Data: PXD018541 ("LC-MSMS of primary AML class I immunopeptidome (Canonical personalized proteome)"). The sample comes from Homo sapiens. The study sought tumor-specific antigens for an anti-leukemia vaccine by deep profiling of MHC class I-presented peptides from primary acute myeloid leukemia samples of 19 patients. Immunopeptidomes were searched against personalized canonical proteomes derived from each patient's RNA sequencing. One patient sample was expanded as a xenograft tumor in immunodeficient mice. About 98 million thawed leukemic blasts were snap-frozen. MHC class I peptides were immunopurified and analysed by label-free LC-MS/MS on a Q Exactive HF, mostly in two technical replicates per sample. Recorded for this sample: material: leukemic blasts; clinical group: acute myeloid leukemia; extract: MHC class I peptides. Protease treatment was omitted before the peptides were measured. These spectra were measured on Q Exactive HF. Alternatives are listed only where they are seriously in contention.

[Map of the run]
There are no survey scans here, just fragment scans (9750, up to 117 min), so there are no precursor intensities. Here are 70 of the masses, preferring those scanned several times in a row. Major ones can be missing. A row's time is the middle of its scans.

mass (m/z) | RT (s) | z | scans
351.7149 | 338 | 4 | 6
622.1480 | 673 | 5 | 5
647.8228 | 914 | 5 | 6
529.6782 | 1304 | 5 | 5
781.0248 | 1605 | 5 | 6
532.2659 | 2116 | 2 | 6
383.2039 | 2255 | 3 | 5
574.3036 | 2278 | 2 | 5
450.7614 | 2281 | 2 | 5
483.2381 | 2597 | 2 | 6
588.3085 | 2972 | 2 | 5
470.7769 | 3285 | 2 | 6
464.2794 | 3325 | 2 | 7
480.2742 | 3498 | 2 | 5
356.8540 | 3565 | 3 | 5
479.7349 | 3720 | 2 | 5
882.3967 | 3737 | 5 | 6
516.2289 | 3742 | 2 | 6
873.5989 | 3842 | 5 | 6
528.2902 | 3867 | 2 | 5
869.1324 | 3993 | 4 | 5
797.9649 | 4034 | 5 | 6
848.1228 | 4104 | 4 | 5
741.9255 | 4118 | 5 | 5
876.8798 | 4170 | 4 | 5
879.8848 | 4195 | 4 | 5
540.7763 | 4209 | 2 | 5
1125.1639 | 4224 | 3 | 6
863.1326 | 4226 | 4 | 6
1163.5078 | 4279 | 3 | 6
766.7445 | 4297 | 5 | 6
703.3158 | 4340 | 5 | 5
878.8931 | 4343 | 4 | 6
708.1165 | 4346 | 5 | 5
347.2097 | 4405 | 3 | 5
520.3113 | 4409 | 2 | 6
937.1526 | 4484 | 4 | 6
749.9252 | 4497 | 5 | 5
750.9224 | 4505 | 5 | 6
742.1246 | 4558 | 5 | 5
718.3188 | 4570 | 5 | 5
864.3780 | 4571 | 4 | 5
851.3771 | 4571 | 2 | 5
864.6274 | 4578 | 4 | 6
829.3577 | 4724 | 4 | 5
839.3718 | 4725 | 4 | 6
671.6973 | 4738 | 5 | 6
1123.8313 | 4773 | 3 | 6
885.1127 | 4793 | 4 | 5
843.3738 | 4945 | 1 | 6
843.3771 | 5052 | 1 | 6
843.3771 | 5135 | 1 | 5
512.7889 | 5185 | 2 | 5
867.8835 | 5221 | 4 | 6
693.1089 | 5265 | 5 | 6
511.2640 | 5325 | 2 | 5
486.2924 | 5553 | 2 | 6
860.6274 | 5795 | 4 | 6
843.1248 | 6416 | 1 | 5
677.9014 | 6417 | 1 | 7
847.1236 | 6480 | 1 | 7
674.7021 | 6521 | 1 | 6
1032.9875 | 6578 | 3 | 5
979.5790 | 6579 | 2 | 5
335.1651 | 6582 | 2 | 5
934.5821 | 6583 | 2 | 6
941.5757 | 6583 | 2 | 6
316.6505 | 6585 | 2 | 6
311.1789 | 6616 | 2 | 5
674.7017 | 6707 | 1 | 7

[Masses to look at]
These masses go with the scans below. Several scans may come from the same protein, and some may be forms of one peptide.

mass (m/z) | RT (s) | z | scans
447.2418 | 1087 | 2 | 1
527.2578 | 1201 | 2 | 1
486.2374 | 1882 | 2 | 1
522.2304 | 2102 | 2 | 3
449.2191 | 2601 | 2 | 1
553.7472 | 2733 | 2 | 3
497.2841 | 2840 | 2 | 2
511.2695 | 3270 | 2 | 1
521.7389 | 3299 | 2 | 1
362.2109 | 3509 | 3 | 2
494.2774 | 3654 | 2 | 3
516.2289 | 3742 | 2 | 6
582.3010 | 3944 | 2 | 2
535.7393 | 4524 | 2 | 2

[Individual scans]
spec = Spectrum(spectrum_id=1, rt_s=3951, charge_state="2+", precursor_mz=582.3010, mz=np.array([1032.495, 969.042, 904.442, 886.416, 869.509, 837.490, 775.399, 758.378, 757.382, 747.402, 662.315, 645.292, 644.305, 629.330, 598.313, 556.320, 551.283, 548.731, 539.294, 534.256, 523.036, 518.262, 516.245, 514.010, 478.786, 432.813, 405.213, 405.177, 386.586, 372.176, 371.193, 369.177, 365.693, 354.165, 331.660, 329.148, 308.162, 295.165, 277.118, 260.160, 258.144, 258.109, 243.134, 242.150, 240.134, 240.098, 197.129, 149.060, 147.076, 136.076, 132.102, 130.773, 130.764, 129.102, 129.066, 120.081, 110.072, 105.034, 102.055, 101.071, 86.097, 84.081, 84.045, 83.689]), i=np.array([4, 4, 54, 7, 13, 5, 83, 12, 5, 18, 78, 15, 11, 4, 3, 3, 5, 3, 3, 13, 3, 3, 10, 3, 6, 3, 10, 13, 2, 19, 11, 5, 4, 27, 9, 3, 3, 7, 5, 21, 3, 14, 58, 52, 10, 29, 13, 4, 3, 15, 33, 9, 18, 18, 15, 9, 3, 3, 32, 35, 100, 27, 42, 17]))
Top candidate: KEFEQIEQL (confident, 99%)
Fragment ions:
Imm-E-H2O 84.045
Imm-K-NH3 84.081
Imm-L/I 86.097
Imm-Q 101.071
Imm-E 102.055
Imm-F 120.081
y1 132.102
int EQ-H2O 240.098
b2-H2O 240.134
y2-H2O 242.150
y2-NH3 243.134
int EQ 258.109
b2 258.144
y2 260.160
int EF 277.118
b5++ 331.660
y3-H2O 371.193
y3-NH3 372.176
int FEQ 405.177
b3 405.213
b4-H2O 516.245
int FEQI 518.262
b4 534.256
b5-H2O 644.305
b5-NH3 645.292
b5 662.315
a6 747.402
b6-H2O 757.382
b6-NH3 758.378
b6 775.399
b7 904.442
b8 1032.495

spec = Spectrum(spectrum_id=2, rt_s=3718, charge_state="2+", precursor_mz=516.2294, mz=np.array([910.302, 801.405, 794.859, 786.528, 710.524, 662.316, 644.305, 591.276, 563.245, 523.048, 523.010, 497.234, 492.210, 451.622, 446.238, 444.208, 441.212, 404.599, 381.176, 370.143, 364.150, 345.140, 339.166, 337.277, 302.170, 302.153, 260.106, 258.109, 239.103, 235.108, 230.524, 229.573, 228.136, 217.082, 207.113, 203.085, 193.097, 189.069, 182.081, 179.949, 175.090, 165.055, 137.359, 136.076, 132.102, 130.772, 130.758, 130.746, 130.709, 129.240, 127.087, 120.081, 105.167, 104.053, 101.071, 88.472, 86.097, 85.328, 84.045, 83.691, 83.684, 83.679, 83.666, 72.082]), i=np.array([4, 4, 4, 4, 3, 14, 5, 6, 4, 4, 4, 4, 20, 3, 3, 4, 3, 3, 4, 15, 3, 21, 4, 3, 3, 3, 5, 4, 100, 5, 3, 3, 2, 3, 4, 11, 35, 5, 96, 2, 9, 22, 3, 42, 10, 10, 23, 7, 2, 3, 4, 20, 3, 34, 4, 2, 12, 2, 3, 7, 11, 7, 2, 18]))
Top candidate: FSEQVAMGY (confident, 99%)
Fragment ions:
Imm-V 72.082
Imm-E-H2O 84.045
Imm-Q 101.071
Imm-M 104.053
Imm-F 120.081
Imm-Y 136.076
int AM-CO 175.090
y1 182.081
int MG 189.069
int AM 203.085
a2 207.113
int SE 217.082
int QV 228.136
b2 235.108
y2 239.103
int EQ 258.109
int AMG 260.106
int VAM 302.153
int SEQ 345.140
b3 364.150
y3 370.143
int SEQV 444.208
b4 492.210
b5 591.276
b6-H2O 644.305
b6 662.316

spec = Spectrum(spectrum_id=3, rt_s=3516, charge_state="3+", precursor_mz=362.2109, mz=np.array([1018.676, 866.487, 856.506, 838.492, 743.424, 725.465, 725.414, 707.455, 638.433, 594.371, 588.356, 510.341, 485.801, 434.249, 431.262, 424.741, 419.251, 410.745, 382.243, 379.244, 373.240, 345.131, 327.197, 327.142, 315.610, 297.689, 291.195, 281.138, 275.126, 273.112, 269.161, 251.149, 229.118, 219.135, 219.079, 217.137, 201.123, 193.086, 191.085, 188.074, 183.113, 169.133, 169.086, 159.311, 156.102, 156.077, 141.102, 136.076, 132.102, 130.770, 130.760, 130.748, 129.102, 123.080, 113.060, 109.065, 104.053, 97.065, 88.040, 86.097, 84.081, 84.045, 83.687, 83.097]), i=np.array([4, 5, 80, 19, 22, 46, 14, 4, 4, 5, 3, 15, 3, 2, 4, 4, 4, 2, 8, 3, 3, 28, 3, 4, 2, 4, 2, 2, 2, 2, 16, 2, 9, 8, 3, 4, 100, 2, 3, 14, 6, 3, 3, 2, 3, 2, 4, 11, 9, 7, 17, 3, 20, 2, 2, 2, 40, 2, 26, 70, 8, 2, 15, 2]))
Top candidate: DLMSKKIHL (confident, 99%)
Fragment ions:
Imm-K-NH3 84.081
Imm-L/I 86.097
a1 88.040
Imm-M 104.053
y1 132.102
int MS-CO 191.085
a2 201.123
int MS 219.079
b2 229.118
y2-H2O 251.149
y2 269.161
int KIH 379.244
y3 382.243
y4 510.341
y5 638.433
y6-H2O 707.455
y6 725.465
y7-H2O 838.492
y7 856.506

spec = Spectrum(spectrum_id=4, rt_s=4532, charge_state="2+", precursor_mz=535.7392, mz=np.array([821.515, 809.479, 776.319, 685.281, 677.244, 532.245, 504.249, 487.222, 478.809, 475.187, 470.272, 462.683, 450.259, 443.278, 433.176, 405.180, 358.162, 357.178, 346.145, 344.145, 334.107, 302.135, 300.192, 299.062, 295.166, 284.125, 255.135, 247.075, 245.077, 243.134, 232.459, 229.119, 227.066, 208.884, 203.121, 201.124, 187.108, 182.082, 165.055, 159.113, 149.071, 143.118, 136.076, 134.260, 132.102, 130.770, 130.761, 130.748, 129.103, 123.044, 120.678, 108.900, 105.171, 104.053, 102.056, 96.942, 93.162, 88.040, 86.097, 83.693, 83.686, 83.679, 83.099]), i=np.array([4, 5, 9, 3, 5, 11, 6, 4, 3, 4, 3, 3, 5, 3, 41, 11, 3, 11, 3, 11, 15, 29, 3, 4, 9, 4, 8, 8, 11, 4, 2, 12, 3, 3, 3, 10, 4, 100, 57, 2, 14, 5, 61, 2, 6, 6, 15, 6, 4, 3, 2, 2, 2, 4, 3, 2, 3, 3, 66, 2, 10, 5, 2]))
Top candidate: VSDMVEDLY (confident, 99%)
Fragment ions:
Imm-L/I 86.097
Imm-D 88.040
Imm-E 102.056
Imm-M 104.053
Imm-Y 136.076
a2 159.113
y1 182.082
b2 187.108
int VE-CO 201.124
int ED-H2O 227.066
int VE 229.119
int ED 245.077
int DM 247.075
b3-H2O 284.125
y2 295.166
b3 302.135
int SDM 334.107
int VED 344.145
int DMV 346.145
int EDL 358.162
a4 405.180
b4 433.176
int DMVE 475.187
a5 504.249
b5 532.245
b7 776.319

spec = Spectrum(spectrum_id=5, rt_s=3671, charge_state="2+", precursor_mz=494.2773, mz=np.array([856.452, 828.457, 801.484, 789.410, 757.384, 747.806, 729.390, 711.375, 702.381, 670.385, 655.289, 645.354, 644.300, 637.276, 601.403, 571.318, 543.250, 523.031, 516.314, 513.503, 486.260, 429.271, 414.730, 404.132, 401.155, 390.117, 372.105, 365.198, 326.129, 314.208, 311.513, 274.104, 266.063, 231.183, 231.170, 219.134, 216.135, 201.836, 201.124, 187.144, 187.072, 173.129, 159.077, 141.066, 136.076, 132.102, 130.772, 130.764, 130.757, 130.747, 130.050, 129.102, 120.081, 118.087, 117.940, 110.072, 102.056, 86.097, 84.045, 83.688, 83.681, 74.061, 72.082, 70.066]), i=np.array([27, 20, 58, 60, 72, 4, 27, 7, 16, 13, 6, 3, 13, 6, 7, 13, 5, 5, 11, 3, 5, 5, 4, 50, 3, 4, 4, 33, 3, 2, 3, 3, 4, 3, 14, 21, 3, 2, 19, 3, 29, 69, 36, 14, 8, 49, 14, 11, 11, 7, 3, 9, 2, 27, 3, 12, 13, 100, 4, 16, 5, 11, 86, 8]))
Top candidate: GEAERTLVL (confident, 99%)
Fragment ions:
Imm-V 72.082
Imm-T 74.061
Imm-E-H2O 84.045
Imm-L/I 86.097
Imm-E 102.056
y1 132.102
a2 159.077
b2 187.072
y2 231.170
int TLV 314.208
b5 543.250
y5 601.403
b6 644.300
a7 729.390
b7 757.384
y7 801.484
a8 828.457
b8 856.452

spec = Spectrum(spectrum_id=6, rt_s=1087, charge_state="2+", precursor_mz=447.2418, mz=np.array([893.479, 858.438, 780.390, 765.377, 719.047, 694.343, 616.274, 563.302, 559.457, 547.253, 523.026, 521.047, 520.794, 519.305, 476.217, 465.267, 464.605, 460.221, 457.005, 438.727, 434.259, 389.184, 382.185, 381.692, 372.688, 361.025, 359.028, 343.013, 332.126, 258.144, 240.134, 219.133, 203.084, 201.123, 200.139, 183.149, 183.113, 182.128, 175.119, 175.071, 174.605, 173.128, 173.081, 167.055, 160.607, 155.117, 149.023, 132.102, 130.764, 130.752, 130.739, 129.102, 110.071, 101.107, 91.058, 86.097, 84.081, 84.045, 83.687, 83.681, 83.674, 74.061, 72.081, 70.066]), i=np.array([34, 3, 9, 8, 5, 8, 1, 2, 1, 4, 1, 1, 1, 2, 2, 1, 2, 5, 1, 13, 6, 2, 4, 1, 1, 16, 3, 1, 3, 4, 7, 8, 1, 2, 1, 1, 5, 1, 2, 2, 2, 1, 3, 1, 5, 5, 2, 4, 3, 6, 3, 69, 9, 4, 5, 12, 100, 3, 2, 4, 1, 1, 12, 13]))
Top candidate: KAMEKSSL (confident, 98%)
Fragment ions:
Imm-E-H2O 84.045
Imm-K-NH3 84.081
Imm-L/I 86.097
a1 101.107
y1 132.102
b2-H2O 182.128
b2-NH3 183.113
b2 200.139
y2-H2O 201.123
y2 219.133
b7-H2O++ 372.688
b7++ 381.692
y4 434.259
prec-NH3++ 438.727
b4 460.221
y5 563.302
y6 694.343
y7 765.377
prec 893.479

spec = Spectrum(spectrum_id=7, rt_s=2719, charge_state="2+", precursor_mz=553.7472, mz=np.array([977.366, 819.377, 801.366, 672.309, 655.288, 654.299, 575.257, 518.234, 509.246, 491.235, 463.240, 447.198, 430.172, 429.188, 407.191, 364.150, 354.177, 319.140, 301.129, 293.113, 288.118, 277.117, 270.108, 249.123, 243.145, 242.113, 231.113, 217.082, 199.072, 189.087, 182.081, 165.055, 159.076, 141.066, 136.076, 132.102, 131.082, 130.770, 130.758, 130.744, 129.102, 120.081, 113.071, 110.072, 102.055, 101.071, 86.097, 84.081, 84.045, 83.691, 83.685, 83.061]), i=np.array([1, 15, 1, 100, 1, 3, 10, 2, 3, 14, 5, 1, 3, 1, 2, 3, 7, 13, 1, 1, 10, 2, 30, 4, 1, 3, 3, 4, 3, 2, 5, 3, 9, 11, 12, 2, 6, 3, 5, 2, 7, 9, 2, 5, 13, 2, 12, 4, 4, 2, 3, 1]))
Top candidate: ASEFPGAQHY (confident, 99%)
Fragment ions:
Imm-E-H2O 84.045
Imm-Q 101.071
Imm-E 102.055
Imm-H 110.072
Imm-F 120.081
a2 131.082
Imm-Y 136.076
b2-H2O 141.066
b2 159.076
y1 182.081
int SE-CO 189.087
int SE-H2O 199.072
int SE 217.082
int EF-CO 249.123
b3-H2O 270.108
int EF 277.117
b3 288.118
y2-H2O 301.129
y2 319.140
int PGAQ 354.177
int SEF 364.150
y3-H2O 429.188
y3-NH3 430.172
y3 447.198
int PGAQH 491.235
y4 518.234
y5 575.257
y6-NH3 655.288
y6 672.309
y7 819.377

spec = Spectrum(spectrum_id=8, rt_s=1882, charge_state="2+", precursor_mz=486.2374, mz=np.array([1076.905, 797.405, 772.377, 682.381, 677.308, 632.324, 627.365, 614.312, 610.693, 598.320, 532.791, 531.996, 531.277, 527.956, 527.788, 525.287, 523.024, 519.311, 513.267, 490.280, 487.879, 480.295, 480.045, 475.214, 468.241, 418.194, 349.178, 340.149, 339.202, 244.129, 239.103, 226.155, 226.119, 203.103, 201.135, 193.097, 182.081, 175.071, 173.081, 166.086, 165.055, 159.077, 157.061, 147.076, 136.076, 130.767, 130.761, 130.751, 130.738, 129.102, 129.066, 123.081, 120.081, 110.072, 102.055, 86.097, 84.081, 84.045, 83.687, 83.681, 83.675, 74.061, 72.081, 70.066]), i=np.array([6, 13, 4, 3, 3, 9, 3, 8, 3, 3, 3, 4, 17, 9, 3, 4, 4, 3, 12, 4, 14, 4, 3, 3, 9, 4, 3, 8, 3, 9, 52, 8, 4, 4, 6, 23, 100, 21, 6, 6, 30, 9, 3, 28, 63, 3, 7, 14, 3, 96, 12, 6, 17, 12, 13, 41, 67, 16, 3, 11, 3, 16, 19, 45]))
Top candidate: SSDKITTGY (confident, 99%)
Fragment ions:
Imm-T 74.061
Imm-K-NH3 84.081
Imm-L/I 86.097
Imm-Y 136.076
a2 147.076
b2-H2O 157.061
int TG 159.077
b2 175.071
y1 182.081
int TT 203.103
y2 239.103
int DK 244.129
y3 340.149
b4 418.194
b5-H2O 513.267
b5 531.277
b6-H2O 614.312
b6 632.324
y6 682.381
b8-H2O 772.377
y7 797.405

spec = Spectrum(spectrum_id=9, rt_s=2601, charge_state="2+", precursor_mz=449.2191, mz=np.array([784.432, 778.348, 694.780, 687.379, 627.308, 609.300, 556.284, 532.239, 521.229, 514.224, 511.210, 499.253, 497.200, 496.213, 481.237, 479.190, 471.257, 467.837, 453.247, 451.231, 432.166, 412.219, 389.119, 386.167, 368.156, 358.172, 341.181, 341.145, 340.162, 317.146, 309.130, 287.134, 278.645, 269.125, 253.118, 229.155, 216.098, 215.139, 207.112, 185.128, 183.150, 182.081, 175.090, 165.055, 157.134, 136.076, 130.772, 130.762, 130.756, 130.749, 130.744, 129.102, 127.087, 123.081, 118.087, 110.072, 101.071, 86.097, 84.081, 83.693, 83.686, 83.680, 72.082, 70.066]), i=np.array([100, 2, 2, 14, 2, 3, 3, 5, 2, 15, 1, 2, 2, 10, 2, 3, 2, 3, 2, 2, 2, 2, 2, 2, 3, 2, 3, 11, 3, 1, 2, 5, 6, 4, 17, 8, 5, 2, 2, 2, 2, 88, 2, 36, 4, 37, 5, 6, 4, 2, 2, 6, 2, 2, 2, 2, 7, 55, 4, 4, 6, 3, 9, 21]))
Top candidate: QSAASSLAY (confident, 99%)
Fragment ions:
Imm-L/I 86.097
a1 101.071
Imm-Y 136.076
int LA-CO 157.134
y1 182.081
int LA 185.128
b2 216.098
y2 253.118
b3-H2O 269.125
b3 287.134
int SAAS 317.146
b4-H2O 340.162
b4-NH3 341.145
b4 358.172
b6-H2O 514.224
b6 532.239
b7-H2O 627.308

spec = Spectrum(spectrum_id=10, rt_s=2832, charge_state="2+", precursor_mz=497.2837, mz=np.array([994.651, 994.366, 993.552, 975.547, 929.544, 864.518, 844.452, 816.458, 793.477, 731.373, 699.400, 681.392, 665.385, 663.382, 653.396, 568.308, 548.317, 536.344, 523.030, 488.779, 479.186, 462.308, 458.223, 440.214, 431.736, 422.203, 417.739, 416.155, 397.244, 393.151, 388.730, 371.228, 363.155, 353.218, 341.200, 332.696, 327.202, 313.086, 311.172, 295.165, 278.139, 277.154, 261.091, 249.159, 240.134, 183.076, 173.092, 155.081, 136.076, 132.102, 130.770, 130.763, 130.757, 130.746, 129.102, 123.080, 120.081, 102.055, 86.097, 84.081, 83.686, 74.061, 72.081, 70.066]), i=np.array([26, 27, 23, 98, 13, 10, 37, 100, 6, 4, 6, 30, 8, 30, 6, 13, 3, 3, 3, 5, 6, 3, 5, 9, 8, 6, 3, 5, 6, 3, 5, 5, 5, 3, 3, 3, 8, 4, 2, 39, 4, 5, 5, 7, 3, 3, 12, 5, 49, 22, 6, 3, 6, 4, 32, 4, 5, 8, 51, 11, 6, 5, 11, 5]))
Top candidate: EAKEKIYL (confident, 99%)
Fragment ions:
Imm-K-NH3 84.081
Imm-L/I 86.097
a1 102.055
y1 132.102
Imm-Y 136.076
a2 173.092
b2-H2O 183.076
y2-H2O 277.154
y2 295.165
b3-H2O 311.172
b6-H2O++ 341.200
int EKI-H2O 353.218
int EKI 371.228
y6-NH3++ 388.730
y6++ 397.244
b7++ 431.736
b4-H2O 440.214
b4 458.223
y4 536.344
b5-H2O 568.308
y5 665.385
b6-H2O 681.392
b6 699.400
y6 793.477
b7-H2O 844.452
y7 864.518

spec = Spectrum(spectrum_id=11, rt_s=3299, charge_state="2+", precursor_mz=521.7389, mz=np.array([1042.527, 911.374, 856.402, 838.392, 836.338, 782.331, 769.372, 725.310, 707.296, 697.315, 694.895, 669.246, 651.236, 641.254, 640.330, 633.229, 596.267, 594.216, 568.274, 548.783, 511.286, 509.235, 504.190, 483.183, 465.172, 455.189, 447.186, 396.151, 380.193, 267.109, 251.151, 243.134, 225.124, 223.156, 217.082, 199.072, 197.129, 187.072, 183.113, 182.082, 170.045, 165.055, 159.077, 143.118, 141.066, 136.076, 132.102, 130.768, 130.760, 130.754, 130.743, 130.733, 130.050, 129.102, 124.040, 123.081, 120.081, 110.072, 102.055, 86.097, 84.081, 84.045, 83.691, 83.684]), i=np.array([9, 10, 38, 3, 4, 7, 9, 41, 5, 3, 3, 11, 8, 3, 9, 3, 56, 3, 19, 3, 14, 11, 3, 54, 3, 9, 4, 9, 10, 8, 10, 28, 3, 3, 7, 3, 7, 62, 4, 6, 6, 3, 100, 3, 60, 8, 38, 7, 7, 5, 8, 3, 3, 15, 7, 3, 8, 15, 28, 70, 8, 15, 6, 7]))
Top candidate: GESEEHIEL (confident, 99%)
Fragment ions:
Imm-E-H2O 84.045
Imm-L/I 86.097
Imm-E 102.055
Imm-H 110.072
y1 132.102
a2 159.077
b2 187.072
int ES-H2O 199.072
int ES 217.082
int HI-CO 223.156
y2-H2O 243.134
int HI 251.151
int EH 267.109
int EHI 380.193
int EEH 396.151
b8-H2O++ 447.186
int SEEH 483.183
int EEHI 509.235
y4 511.286
y5 640.330
a6 641.254
b6-H2O 651.236
b6 669.246
y6 769.372
b7 782.331
y7-H2O 838.392
y7 856.402
b8 911.374

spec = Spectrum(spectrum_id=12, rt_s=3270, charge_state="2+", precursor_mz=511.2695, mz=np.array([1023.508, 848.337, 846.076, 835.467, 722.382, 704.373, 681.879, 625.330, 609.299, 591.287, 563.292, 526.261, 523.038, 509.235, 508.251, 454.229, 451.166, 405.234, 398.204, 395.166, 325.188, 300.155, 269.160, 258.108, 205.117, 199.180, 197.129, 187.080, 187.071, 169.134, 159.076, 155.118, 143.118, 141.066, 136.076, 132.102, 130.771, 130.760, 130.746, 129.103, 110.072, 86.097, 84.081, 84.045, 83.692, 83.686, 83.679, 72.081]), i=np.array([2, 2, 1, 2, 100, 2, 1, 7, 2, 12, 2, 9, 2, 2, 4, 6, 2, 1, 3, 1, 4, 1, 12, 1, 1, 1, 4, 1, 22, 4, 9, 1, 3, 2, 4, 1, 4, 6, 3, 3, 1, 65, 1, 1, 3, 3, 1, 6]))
Top candidate: GEIPVQEHL (confident, 99%)
Fragment ions:
Imm-V 72.081
Imm-E-H2O 84.045
Imm-L/I 86.097
Imm-H 110.072
y1 132.102
a2 159.076
int PV-CO 169.134
b2 187.071
int PV 197.129
int QE 258.108
y2 269.160
b3 300.155
int PVQ 325.188
int QEH 395.166
y3 398.204
int PVQE 454.229
y4-H2O 508.251
y4-NH3 509.235
y4 526.261
int PVQEH 591.287
y5 625.330
y6-H2O 704.373
y6 722.382
y7 835.467

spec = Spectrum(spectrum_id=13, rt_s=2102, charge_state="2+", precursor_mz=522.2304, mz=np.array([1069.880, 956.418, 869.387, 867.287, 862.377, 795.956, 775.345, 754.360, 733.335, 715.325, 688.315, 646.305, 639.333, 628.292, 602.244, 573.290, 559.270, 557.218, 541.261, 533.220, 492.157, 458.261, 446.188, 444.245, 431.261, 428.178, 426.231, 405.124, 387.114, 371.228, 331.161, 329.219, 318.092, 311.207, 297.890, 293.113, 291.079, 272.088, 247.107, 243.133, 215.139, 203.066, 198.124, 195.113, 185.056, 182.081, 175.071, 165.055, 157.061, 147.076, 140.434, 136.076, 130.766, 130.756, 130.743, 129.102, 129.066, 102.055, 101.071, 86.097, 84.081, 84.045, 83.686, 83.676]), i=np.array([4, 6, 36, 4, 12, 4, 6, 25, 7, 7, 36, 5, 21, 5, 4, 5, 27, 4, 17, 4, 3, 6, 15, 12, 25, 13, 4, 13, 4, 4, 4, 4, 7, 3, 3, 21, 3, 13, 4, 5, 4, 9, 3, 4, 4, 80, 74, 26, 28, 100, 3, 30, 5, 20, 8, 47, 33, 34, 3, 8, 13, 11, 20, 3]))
Top candidate: SSDDSKLEY (confident, 99%)
Fragment ions:
Imm-E-H2O 84.045
Imm-K-NH3 84.081
Imm-L/I 86.097
Imm-E 102.055
Imm-Y 136.076
a2 147.076
b2-H2O 157.061
b2 175.071
y1 182.081
int SD-H2O 185.056
int SD 203.066
int LE-CO 215.139
int LE 243.133
b3-H2O 272.088
y2-H2O 293.113
int SKL-H2O 311.207
int SDD 318.092
int SKL 329.219
int DSK 331.161
int KLE 371.228
b4-H2O 387.114
b4 405.124
int DSKL 444.245
int DDSK 446.188
int SKLE 458.261
b5 492.157
b6-H2O 602.244
y5 639.333
b7-H2O 715.325
b7 733.335
y6 754.360
b8 862.377
y7 869.387
y8 956.418

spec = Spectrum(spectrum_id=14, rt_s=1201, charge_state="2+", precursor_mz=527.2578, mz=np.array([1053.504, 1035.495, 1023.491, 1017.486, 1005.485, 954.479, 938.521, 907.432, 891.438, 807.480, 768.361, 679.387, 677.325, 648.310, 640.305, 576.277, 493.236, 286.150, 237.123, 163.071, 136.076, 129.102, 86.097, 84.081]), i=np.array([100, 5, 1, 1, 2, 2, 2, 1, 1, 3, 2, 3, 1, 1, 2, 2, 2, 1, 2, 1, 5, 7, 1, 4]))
Top candidate: (ac)-SRQFSSRSG (fairly confident, 90%)
Fragment ions:
y2 163.071
b2 286.150
y5 493.236
y6 640.305
b5 648.310
y7 768.361
b7 891.438
y8-NH3 907.432
prec 1053.504

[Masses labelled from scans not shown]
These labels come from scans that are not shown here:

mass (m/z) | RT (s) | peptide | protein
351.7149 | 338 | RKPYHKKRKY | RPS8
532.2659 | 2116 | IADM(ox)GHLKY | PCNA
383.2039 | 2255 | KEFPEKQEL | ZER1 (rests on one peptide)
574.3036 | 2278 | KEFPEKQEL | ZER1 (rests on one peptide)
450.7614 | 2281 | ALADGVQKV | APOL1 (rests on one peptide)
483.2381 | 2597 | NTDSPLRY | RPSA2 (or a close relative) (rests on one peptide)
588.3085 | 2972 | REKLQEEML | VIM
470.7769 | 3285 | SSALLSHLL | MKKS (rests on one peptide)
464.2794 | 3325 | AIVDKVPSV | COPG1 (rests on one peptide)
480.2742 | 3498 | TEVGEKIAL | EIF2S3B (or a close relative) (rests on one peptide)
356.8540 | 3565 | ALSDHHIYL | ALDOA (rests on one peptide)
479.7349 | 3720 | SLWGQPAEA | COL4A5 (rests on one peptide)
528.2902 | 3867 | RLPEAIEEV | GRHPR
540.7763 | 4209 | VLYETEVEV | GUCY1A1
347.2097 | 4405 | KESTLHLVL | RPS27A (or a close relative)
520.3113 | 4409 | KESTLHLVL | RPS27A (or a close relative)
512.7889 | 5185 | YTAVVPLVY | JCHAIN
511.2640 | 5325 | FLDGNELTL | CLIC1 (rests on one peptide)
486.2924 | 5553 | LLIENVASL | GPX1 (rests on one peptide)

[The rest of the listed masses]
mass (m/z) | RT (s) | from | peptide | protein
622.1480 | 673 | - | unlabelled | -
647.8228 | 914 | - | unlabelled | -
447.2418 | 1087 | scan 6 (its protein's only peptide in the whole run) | KAMEKSSL | TERF2IP (rests on one peptide)
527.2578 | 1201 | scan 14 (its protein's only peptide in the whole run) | (ac)-SRQFSSRSG | KRT1 (or a close relative), a contaminant (rests on one peptide)
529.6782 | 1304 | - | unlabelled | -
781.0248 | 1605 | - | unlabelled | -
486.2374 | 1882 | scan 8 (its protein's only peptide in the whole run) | SSDKITTGY | SETDB2 (rests on one peptide)
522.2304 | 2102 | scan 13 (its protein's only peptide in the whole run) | SSDDSKLEY | ACAP2 (rests on one peptide)
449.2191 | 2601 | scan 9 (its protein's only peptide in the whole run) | QSAASSLAY | RBM14 (rests on one peptide)
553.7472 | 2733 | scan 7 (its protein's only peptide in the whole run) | ASEFPGAQHY | ADPGK (rests on one peptide)
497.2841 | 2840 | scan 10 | EAKEKIYL | LARS1
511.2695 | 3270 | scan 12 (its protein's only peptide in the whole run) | GEIPVQEHL | SPECC1L (rests on one peptide)
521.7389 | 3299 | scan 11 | GESEEHIEL | EMB
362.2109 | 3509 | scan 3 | DLMSKKIHL | LARS1
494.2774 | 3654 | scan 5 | GEAERTLVL | TRANK1
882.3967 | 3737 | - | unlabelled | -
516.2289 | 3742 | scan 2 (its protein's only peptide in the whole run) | FSEQVAMGY | RCC2 (rests on one peptide)
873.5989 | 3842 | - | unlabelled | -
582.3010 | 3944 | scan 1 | KEFEQIEQL | EMB
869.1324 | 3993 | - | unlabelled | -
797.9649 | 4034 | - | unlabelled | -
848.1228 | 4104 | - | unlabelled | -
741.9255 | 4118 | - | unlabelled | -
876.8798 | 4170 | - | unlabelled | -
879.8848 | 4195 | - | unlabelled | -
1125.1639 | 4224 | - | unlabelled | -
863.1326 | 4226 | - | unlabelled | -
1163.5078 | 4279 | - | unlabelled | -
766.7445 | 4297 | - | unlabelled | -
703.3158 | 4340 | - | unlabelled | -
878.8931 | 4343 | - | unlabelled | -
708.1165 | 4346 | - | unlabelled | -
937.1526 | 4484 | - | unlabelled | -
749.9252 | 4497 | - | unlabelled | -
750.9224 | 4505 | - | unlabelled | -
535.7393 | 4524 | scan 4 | VSDMVEDLY | TRANK1
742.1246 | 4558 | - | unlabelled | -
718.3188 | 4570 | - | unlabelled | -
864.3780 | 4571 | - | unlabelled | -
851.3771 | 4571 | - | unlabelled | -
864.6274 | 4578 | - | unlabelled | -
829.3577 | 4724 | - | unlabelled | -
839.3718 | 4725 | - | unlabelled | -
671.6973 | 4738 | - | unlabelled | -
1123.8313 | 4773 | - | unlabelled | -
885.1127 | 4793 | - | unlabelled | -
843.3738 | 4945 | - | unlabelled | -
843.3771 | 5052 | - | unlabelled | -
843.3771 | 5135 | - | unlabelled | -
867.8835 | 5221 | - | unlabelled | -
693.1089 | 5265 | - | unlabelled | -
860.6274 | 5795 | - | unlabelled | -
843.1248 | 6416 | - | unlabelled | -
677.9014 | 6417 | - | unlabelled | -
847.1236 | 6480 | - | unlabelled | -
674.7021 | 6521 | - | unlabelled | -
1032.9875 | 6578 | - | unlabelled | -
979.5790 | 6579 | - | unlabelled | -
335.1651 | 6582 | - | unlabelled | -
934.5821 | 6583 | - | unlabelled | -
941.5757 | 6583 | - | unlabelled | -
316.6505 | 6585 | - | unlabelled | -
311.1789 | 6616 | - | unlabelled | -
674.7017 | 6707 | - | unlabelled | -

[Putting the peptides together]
- Scans 1 and 11: 2 peptides of Embigin (EMB, Q6PCB8). These scans cover residues 244-252 and 296-304 of its 327 residues.
- Scans 3 and 10: 2 peptides of Leucine--tRNA ligase, cytoplasmic (LARS1, Q9P2J5). These scans cover residues 462-469 and 1150-1158 of its 1176 residues.
- Scans 4 and 5: 2 peptides of TPR and ankyrin repeat-containing protein 1 (TRANK1, O15050). These scans cover residues 2513-2521 and 2844-2852 of its 2925 residues.